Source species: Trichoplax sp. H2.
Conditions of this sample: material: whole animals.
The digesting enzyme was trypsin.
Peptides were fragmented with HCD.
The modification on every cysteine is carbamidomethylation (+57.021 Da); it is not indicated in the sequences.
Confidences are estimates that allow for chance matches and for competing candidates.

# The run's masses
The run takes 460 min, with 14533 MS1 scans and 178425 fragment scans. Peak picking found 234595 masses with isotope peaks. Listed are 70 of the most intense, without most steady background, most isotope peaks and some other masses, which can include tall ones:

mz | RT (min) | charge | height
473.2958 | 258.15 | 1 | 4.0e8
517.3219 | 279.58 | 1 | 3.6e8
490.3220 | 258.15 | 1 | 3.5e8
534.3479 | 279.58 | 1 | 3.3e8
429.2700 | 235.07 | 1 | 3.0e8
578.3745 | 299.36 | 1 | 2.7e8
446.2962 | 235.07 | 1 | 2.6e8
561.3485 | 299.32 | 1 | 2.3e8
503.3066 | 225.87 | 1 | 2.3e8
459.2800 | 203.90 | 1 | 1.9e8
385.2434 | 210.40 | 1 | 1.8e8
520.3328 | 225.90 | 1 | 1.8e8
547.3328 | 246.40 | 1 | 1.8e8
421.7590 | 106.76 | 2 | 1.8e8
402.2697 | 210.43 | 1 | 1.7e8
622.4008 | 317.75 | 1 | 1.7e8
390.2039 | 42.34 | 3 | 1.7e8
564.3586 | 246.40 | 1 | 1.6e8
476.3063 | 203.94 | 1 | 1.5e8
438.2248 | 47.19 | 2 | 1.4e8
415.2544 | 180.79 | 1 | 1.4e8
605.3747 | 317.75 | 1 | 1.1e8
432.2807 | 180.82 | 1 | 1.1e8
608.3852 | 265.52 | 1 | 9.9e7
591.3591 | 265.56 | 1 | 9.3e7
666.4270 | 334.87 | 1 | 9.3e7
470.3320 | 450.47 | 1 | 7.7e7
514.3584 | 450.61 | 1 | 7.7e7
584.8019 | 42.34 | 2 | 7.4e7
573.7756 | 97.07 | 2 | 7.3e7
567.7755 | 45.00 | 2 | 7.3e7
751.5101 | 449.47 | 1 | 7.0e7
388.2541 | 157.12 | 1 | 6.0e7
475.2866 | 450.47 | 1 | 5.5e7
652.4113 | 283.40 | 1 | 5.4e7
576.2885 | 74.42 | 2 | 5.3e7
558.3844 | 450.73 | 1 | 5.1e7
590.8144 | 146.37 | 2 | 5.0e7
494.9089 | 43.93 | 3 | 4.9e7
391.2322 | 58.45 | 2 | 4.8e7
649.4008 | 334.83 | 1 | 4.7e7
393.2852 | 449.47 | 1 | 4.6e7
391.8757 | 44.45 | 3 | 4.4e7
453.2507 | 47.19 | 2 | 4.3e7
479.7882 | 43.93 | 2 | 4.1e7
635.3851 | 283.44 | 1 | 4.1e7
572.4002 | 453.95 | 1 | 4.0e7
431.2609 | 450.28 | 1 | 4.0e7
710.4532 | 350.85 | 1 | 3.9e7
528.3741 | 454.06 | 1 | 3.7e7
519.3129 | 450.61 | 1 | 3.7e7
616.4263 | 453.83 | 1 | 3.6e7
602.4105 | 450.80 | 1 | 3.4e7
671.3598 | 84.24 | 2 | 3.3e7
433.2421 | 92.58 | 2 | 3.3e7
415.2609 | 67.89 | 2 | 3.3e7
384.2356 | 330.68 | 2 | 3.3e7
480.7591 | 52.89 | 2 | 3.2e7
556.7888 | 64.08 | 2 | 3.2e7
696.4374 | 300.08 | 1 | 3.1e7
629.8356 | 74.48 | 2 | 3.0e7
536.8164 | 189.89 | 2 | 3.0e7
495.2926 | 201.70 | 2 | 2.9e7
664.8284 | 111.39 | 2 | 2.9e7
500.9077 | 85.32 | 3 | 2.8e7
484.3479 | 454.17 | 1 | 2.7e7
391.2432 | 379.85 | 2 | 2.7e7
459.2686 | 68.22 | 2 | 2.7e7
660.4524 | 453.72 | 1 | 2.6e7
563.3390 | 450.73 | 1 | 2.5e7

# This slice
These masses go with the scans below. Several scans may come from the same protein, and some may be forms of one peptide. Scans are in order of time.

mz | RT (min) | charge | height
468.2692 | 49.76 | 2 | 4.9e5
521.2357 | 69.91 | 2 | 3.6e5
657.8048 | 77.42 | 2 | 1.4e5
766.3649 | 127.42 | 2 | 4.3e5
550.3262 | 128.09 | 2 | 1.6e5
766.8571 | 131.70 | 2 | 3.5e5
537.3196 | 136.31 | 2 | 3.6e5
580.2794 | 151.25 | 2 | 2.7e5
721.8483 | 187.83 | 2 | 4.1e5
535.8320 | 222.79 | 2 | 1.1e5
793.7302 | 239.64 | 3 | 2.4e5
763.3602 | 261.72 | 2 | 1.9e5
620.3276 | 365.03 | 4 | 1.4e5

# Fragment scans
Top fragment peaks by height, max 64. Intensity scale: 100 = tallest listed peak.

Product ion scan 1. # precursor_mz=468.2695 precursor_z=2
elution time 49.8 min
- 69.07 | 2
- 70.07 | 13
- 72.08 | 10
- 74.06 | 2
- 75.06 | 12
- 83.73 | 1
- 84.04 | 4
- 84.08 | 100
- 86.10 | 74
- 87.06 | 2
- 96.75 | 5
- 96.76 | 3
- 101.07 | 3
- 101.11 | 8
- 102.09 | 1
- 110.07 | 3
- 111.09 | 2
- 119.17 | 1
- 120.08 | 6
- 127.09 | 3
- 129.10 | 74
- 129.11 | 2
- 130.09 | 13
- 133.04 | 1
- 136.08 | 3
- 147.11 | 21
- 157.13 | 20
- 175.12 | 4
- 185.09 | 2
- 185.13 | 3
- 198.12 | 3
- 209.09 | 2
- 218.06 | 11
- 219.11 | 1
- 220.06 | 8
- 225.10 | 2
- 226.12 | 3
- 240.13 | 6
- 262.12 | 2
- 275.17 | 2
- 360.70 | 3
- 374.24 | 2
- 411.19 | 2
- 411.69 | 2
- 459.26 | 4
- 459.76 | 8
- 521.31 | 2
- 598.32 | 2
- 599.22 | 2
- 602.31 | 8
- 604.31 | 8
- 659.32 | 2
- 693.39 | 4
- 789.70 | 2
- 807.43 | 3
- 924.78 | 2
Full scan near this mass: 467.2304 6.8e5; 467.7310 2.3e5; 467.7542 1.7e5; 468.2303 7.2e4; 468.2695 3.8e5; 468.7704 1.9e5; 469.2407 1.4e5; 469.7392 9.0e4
Interpreted peaks:
y1: 147.11
y3: 374.24
y4: 521.31
y6: 693.39
y7: 807.43
y1-H2O: 129.10
y1-NH3: 130.09
b2-NH3: 226.12
b6-NH3: 659.32
a1: 101.11
p-H2O 2+: 459.26
p-NH3 2+: 459.76
immonium T: 74.06
immonium K-NH3: 84.08
immonium L/I: 86.10
immonium N: 87.06
immonium F: 120.08
Possible identities: {"KNATFNIK": "probable"}
Protein: Acyl-coenzyme A oxidase (TRIADDRAFT_64114, B3S2B5, Trichoplax adhaerens)

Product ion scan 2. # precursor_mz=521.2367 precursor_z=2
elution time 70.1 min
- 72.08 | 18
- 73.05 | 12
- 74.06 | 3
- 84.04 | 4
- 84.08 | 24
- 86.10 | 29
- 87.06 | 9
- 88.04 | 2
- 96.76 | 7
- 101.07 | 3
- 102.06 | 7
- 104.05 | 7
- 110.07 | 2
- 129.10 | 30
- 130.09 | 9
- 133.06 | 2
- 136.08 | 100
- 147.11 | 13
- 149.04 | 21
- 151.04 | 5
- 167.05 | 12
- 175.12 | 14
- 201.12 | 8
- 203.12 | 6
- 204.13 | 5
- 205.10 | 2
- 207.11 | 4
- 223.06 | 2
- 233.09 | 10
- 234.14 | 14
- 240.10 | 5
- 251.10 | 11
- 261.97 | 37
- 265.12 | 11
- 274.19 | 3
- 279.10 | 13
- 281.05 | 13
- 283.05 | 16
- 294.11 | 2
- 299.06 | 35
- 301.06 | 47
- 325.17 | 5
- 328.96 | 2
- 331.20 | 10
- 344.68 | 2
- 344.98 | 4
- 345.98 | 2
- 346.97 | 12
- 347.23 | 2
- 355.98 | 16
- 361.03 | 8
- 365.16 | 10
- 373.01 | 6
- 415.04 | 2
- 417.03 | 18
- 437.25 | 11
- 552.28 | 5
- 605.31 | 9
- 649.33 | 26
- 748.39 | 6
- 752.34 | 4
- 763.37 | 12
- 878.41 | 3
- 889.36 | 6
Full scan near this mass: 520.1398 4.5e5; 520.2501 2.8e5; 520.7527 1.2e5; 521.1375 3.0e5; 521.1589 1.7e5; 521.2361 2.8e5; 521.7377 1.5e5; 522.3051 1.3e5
Interpreted peaks:
y1: 175.12
y2: 274.19
y3: 437.25
y4: 552.28
y5: 649.33
y5 2+: 325.17
y6: 763.37
y7: 878.41
b2: 279.10
a2: 251.10
immonium V: 72.08
immonium N: 87.06
immonium D: 88.04
immonium Y: 136.08
Possible identities: {"YDNPDYVR": "confident"}
Protein: Acyl-coenzyme A oxidase (TRIADDRAFT_64114, B3S2B5, Trichoplax adhaerens)

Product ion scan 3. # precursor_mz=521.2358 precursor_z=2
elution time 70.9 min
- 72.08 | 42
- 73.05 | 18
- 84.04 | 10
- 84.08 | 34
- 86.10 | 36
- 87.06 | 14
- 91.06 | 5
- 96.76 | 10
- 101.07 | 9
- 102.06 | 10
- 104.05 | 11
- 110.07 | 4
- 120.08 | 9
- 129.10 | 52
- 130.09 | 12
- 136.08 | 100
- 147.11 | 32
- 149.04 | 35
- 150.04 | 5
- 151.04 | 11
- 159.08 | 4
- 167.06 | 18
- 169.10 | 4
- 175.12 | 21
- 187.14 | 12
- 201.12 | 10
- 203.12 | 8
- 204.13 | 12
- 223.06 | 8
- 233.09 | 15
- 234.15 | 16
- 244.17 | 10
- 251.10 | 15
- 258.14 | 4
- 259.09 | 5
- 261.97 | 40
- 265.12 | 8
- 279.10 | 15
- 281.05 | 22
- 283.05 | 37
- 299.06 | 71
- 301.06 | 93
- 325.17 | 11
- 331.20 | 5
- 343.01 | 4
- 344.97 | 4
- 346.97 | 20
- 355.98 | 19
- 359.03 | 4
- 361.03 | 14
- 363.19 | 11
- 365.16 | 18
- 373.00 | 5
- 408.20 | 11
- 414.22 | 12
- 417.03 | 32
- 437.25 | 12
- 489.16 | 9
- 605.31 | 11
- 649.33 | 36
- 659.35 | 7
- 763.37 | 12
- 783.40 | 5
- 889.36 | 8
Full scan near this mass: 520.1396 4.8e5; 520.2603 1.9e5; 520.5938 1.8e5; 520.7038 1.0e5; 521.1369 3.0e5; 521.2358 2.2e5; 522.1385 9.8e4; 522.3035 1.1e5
The same precursor as scan 2. Recurring here: scan 2's b2, y1, y3, y5, y5 2+ and y6.
Interpreted peaks:
y1: 175.12
y3: 437.25
y5: 649.33
y5 2+: 325.17
y6: 763.37
b2: 279.10
a2: 251.10
immonium V: 72.08
immonium N: 87.06
immonium Y: 136.08
Possible identities: {"YDNPDYVR": "probable"}
Protein: Acyl-coenzyme A oxidase (TRIADDRAFT_64114, B3S2B5, Trichoplax adhaerens)

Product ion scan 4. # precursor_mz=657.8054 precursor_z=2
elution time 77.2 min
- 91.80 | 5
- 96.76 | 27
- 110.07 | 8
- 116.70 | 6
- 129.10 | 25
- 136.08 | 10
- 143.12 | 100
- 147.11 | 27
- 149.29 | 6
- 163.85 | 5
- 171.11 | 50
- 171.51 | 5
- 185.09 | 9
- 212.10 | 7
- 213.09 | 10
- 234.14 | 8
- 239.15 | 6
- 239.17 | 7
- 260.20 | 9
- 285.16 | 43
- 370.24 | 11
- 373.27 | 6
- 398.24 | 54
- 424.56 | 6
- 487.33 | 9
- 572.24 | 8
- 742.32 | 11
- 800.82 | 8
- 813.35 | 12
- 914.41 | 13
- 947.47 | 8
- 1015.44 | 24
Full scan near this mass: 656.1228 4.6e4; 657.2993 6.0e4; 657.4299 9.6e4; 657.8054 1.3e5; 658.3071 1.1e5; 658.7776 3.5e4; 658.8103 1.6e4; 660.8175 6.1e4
Interpreted peaks:
y1: 147.11
y2: 234.14
y6: 742.32
y8: 914.41
b2: 171.11
y1-H2O: 129.10
a2: 143.12
immonium Y: 136.08
Possible identities: {"GLETTATYDESK": "confident"}
Protein: Acyl-coenzyme A oxidase (TRIADDRAFT_64114, B3S2B5, Trichoplax adhaerens)

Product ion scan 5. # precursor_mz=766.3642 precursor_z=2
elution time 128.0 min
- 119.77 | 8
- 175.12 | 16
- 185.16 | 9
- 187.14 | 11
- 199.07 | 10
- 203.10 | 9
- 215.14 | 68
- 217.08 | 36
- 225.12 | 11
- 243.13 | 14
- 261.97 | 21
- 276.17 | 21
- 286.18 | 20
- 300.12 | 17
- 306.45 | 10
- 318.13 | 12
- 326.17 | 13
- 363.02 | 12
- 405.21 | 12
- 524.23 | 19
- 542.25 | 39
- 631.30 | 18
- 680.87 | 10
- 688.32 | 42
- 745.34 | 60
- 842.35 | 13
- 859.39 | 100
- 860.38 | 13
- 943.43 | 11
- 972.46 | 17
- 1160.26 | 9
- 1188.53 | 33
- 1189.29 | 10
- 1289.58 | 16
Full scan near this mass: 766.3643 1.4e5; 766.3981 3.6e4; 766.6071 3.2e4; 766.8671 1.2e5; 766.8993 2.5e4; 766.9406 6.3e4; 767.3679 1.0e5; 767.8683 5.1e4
Interpreted peaks:
y1: 175.12
y2: 276.17
y3: 405.21
y5: 631.30
y6: 688.32
y7: 745.34
y8: 859.39
y9: 972.46
y11: 1188.53
y12: 1289.58
b2: 243.13
y8-NH3: 842.35
b2-H2O: 225.12
b3-H2O: 326.17
b5-H2O: 542.25
a2: 215.14
int TD-H2O: 199.07
int TD: 217.08
int TDT-H2O: 300.12
int TDT: 318.13
Possible identities: {"ELTDTLNGGPEETR": "confident"}
Protein: Acyl-coenzyme A oxidase (TRIADDRAFT_64114, B3S2B5, Trichoplax adhaerens)

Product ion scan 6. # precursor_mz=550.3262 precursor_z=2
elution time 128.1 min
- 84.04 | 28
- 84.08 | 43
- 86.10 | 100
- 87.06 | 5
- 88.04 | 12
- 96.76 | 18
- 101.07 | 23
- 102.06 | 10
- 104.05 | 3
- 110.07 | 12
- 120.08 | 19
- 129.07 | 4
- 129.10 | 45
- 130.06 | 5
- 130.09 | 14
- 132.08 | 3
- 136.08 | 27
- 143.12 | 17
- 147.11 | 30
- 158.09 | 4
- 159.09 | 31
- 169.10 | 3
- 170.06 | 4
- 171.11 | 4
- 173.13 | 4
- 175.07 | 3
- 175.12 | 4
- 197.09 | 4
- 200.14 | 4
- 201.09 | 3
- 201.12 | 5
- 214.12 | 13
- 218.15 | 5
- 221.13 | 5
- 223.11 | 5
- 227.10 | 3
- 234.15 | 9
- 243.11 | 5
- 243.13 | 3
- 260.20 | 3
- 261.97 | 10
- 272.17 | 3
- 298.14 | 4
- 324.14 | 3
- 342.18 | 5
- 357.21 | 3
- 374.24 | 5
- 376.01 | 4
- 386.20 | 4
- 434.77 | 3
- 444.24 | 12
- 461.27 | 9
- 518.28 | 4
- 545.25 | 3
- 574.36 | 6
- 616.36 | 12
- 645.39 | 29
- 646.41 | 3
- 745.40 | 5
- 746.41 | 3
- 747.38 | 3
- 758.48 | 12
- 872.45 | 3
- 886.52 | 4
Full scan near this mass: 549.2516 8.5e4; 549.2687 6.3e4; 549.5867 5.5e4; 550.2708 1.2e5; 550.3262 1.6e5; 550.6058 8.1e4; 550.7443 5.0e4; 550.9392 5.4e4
Interpreted peaks:
y1: 147.11
y2: 260.20
y3: 374.24
y4: 461.27
y5: 574.36
y6: 645.39
y7: 758.48
b2: 214.12
b3: 342.18
y1-H2O: 129.10
y1-NH3: 130.09
y3-NH3: 357.21
y4-NH3: 444.24
y8-H2O 2+: 434.77
b2-NH3: 197.09
int AISN: 386.20
immonium Q-NH3: 84.04
immonium K-NH3: 84.08
immonium L/I: 86.10
immonium N: 87.06
immonium Q: 101.07
Possible identities: {"VNQLAISNIK": "confident"}
Protein: MHD domain-containing protein (TRIADDRAFT_21237, B3RNL1, Trichoplax adhaerens)

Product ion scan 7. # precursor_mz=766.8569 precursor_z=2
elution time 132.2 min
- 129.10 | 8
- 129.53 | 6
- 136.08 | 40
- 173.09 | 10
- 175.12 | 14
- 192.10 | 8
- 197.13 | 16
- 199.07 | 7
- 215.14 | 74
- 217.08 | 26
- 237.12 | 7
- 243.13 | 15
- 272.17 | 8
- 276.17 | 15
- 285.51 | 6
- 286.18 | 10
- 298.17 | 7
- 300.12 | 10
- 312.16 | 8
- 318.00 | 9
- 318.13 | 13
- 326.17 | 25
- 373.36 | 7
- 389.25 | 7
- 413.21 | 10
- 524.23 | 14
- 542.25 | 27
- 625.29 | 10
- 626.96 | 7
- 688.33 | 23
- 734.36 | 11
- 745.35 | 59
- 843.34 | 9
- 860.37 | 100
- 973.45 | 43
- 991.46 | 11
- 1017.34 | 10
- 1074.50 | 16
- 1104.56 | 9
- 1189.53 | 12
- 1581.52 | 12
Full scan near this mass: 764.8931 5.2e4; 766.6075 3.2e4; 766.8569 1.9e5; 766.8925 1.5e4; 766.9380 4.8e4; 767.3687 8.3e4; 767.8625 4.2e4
Against scan 5, this peptide measures about 0.99 Da heavier. Shared peaks include that scan's b2, y1, y2, y6 and y7. Shifted by that mass: scan 5's y8 to 860.37, y9 to 973.45, y11 to 1189.53.
Interpreted peaks:
y1: 175.12
y2: 276.17
y6: 688.33
y7: 745.35
y8: 860.37
y9: 973.45
y10: 1074.50
y11: 1189.53
b2: 243.13
y8-NH3: 843.34
b3-H2O: 326.17
b5-H2O: 542.25
a2: 215.14
int TD-H2O: 199.07
int TD: 217.08
int TDT-H2O: 300.12
int TDT: 318.13
Possible identities: {"ELTDTLN(+0.98)GGPEETR": "confident"}
Protein: Acyl-coenzyme A oxidase (TRIADDRAFT_64114, B3S2B5, Trichoplax adhaerens)

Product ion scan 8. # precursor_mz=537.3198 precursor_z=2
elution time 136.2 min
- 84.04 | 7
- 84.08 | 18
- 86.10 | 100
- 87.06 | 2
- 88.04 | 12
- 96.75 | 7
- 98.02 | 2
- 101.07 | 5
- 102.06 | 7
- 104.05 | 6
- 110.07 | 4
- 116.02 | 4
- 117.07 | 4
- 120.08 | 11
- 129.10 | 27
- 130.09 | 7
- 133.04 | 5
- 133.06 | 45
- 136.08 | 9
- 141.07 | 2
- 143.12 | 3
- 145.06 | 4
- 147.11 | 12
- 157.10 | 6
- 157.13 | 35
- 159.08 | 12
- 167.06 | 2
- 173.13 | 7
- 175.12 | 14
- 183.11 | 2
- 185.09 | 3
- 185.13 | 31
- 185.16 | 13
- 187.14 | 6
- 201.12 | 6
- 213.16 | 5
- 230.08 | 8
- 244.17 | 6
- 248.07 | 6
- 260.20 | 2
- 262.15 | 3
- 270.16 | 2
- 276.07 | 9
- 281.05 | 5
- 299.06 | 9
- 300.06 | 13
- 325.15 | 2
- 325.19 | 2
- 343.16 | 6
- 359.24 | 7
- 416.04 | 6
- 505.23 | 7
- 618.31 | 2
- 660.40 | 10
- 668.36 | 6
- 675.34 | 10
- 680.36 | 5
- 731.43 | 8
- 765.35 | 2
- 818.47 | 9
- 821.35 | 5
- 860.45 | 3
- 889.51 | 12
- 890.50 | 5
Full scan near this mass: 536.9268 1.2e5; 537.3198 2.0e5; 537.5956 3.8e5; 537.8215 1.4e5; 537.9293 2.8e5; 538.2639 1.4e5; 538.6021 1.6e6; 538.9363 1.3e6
Interpreted peaks:
y1: 175.12
y3: 359.24
y6: 660.40
y7: 731.43
y8: 818.47
y9: 889.51
b2: 185.13
b4-H2O: 325.19
a2: 157.13
immonium L/I: 86.10
Possible identities: {"ALASASTIAIR": "confident"}
Protein: Acyl-coenzyme A oxidase (TRIADDRAFT_64114, B3S2B5, Trichoplax adhaerens)

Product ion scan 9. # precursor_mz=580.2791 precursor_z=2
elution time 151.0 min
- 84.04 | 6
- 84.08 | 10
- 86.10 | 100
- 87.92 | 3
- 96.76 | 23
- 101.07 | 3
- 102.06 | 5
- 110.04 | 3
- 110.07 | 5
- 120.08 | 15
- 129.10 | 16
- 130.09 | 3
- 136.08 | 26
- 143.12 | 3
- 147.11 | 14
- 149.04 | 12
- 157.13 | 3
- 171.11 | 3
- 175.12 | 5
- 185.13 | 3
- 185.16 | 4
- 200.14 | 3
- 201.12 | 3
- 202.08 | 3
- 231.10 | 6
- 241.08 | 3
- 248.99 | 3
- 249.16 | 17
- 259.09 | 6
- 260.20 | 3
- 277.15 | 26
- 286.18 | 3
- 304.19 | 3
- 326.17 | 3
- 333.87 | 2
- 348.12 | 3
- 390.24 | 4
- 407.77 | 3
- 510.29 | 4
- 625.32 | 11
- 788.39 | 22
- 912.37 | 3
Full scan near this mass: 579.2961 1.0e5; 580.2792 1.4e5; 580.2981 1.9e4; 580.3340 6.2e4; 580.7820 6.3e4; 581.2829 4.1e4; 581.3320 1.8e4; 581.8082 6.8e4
Interpreted peaks:
y1: 147.11
y2: 260.20
y4: 510.29
y5: 625.32
y6: 788.39
b2: 259.09
y1-H2O: 129.10
y1-NH3: 130.09
b2-H2O: 241.08
a1: 102.06
a2: 231.10
int SI: 201.12
int IY-CO: 249.16
int IY: 277.15
immonium E-H2O: 84.04
immonium K-NH3: 84.08
immonium L/I: 86.10
immonium Y: 136.08
Possible identities: {"EEIYDYSIK": "confident"}
Protein: Acyl-coenzyme A oxidase (TRIADDRAFT_64114, B3S2B5, Trichoplax adhaerens)

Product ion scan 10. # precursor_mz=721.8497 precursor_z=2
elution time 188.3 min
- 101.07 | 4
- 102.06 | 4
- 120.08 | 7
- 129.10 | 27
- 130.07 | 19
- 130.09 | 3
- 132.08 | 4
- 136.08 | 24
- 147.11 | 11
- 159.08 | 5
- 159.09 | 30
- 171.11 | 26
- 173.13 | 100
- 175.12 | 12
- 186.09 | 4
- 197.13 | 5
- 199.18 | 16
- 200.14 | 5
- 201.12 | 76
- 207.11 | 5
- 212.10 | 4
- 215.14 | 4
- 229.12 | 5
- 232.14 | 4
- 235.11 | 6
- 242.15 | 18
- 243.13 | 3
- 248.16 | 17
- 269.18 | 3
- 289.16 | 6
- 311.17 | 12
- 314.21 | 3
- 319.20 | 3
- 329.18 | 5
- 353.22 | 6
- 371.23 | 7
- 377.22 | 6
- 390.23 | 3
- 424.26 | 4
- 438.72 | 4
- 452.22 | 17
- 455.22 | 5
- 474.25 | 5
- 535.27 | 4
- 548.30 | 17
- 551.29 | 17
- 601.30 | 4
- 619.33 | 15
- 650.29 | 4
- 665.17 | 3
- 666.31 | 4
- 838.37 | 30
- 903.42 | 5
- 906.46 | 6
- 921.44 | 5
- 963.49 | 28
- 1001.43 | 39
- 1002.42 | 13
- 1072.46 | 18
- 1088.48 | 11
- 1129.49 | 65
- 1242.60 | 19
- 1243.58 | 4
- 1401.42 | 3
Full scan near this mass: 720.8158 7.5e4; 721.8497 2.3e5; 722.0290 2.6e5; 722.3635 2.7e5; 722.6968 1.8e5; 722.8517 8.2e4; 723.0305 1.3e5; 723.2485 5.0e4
Interpreted peaks:
y1: 175.12
y2: 289.16
y3: 452.22
y4: 551.29
y5: 666.31
y7: 838.37
y8: 1001.43
y9: 1072.46
y10: 1129.49
y11: 1242.60
b2: 201.12
b3: 314.21
b4: 371.23
b4-H2O: 353.22
b5-H2O: 424.26
a2: 173.13
int LG: 171.11
int AY-CO: 207.11
int AY: 235.11
int LGA: 242.15
immonium Y: 136.08
Possible identities: {"SILGAYDGDVYNR": "confident"}
Protein: Acyl-coenzyme A oxidase (TRIADDRAFT_64114, B3S2B5, Trichoplax adhaerens)
Probably mixed in: VSDKIECAANLGWTAGTAATK (3+, m/z 722.03): y1 147.11, y2 248.16, y3 319.20, y4 390.23, y6 548.30, y7 619.33, b8 903.42, y9 906.46, y10 963.49

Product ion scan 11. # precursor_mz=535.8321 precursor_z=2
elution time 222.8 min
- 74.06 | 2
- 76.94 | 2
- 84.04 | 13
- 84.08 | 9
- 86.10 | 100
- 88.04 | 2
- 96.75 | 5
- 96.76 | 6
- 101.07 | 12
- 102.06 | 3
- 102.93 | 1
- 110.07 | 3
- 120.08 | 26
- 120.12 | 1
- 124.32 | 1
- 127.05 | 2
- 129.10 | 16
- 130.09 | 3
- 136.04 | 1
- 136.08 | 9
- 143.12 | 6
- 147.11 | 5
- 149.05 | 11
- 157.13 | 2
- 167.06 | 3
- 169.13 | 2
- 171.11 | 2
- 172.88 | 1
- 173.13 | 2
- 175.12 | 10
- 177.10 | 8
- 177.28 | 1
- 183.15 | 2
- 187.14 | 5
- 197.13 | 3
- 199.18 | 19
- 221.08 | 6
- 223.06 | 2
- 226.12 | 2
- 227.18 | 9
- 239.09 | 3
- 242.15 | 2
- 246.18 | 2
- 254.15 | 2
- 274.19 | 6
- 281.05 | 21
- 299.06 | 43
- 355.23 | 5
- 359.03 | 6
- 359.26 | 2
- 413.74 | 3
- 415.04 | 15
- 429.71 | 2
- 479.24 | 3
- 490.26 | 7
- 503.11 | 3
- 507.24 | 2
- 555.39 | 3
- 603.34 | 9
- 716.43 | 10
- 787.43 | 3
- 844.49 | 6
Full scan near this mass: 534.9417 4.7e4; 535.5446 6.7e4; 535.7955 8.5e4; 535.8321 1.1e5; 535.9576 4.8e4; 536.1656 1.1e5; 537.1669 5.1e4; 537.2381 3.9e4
Interpreted peaks:
y1: 175.12
y2: 274.19
y4: 490.26
y5: 603.34
y6: 716.43
y7: 844.49
b2: 227.18
b3: 355.23
y7-H2O 2+: 413.74
a2: 199.18
immonium E-H2O: 84.04
immonium L/I: 86.10
immonium Q: 101.07
immonium E: 102.06
Possible identities: {"ILQLLSEVR": "confident"}
Protein: Acyl-coenzyme A oxidase (TRIADDRAFT_64114, B3S2B5, Trichoplax adhaerens)

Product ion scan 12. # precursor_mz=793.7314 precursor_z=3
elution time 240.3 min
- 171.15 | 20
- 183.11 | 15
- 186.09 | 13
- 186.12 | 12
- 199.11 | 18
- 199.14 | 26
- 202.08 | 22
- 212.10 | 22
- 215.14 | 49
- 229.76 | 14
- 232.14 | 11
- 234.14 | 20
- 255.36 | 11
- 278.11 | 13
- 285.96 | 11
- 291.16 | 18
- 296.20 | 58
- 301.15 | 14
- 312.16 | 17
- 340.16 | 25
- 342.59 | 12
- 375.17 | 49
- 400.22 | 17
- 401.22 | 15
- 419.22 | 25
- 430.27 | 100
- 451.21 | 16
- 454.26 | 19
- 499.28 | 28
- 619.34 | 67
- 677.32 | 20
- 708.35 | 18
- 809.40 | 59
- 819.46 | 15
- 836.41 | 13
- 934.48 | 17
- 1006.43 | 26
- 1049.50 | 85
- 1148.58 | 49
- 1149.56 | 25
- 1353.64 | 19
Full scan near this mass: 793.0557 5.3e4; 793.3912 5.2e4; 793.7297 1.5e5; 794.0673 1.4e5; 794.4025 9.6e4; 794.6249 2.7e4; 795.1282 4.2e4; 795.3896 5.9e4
Interpreted peaks:
y2: 234.14
y4: 430.27
y6: 708.35
y7: 809.40
y12: 1353.64
y12 2+: 677.32
b2: 199.14
b4: 400.22
b5: 499.28
a2: 171.15
int VSN: 301.15
int DPV: 312.16
Possible identities: {"VVSNVVLSNNPEGNFTYDPVSK": "probable"}
Protein: MHD domain-containing protein (TRIADDRAFT_21237, B3RNL1, Trichoplax adhaerens)

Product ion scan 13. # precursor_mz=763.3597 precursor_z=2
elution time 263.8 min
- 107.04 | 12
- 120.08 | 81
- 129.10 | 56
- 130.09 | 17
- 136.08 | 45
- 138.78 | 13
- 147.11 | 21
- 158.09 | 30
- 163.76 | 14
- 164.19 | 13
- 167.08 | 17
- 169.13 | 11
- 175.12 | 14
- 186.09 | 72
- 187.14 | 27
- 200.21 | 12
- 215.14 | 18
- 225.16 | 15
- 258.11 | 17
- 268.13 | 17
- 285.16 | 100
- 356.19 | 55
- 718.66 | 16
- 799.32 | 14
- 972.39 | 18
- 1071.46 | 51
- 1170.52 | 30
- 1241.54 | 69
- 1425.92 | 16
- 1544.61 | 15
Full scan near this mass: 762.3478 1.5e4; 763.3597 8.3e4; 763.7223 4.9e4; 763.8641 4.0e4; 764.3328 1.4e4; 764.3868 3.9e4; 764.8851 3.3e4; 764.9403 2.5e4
Interpreted peaks:
y1: 147.11
y8: 972.39
y9: 1071.46
y10: 1170.52
b2: 186.09
b3: 285.16
b4: 356.19
y1-H2O: 129.10
y1-NH3: 130.09
b3-NH3: 268.13
a2: 158.09
immonium F: 120.08
Possible identities: {"NAVAVVDAFDFDDK": "probable"}
Protein: Acyl-coenzyme A oxidase (TRIADDRAFT_64114, B3S2B5, Trichoplax adhaerens)

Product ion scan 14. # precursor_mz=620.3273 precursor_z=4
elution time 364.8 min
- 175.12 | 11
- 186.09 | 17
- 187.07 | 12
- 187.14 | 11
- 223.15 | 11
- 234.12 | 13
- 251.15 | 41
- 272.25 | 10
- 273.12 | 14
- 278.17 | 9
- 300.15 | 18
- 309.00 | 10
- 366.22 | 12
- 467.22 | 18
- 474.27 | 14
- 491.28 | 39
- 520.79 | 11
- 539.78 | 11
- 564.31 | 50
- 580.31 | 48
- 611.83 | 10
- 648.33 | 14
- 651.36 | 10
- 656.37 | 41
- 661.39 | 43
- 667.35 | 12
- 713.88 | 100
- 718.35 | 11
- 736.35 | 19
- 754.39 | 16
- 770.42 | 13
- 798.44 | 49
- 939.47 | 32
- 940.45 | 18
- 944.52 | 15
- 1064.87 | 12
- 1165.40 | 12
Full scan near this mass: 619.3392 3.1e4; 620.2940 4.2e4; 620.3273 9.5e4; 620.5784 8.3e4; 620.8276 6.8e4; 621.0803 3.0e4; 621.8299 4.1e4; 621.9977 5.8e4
Interpreted peaks:
y5: 491.28
y7: 661.39
y8: 798.44
y10 2+: 520.79
y11 2+: 564.31
y13 2+: 656.37
y14 2+: 713.88
y15 2+: 770.42
b2: 251.15
b4: 467.22
b5: 580.31
b7-H2O: 736.35
a2: 223.15
int GQ: 186.09
int DA: 187.07
int SGQ: 273.12
int LDA: 300.15
Possible identities: {"IHSEISSGQLDALSELHGISSGLK": "confident"}
Protein: Acyl-coenzyme A oxidase (TRIADDRAFT_64114, B3S2B5, Trichoplax adhaerens)

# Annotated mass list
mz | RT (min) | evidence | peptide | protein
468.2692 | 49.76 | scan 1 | KNATFNIK | Acyl-coenzyme A oxidase (B3S2B5)
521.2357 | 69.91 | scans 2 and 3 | YDNPDYVR | Acyl-coenzyme A oxidase (B3S2B5)
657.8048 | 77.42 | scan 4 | GLETTATYDESK | Acyl-coenzyme A oxidase (B3S2B5)
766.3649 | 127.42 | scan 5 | ELTDTLNGGPEETR | Acyl-coenzyme A oxidase (B3S2B5)
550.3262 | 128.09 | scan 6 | VNQLAISNIK | MHD domain-containing protein (B3RNL1)
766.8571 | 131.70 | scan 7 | ELTDTLN(+0.98)GGPEETR | Acyl-coenzyme A oxidase (B3S2B5)
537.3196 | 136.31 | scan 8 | ALASASTIAIR | Acyl-coenzyme A oxidase (B3S2B5)
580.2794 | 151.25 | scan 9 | EEIYDYSIK | Acyl-coenzyme A oxidase (B3S2B5)
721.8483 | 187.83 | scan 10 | SILGAYDGDVYNR | Acyl-coenzyme A oxidase (B3S2B5)
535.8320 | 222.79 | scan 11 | ILQLLSEVR | Acyl-coenzyme A oxidase (B3S2B5)
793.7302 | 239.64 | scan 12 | VVSNVVLSNNPEGNFTYDPVSK | MHD domain-containing protein (B3RNL1)
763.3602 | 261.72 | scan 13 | NAVAVVDAFDFDDK | Acyl-coenzyme A oxidase (B3S2B5)
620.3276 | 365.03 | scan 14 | IHSEISSGQLDALSELHGISSGLK | Acyl-coenzyme A oxidase (B3S2B5)

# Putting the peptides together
- Scans 1, 2, 3, 4, 5, 7, 8, 9, 10, 11, 13 and 14: 10 peptides of Acyl-coenzyme A oxidase (TRIADDRAFT_64114, B3S2B5, Trichoplax adhaerens). These scans cover residues 10-31, 57-65, 83-90, 150-161, 293-303, 355-378, 533-541, 543-556 and 560-572 of its 603 residues.
- Scans 6 and 12: 2 peptides of MHD domain-containing protein (TRIADDRAFT_21237, B3RNL1, Trichoplax adhaerens). These scans cover residues 315-336 and 378-387 of its 417 residues.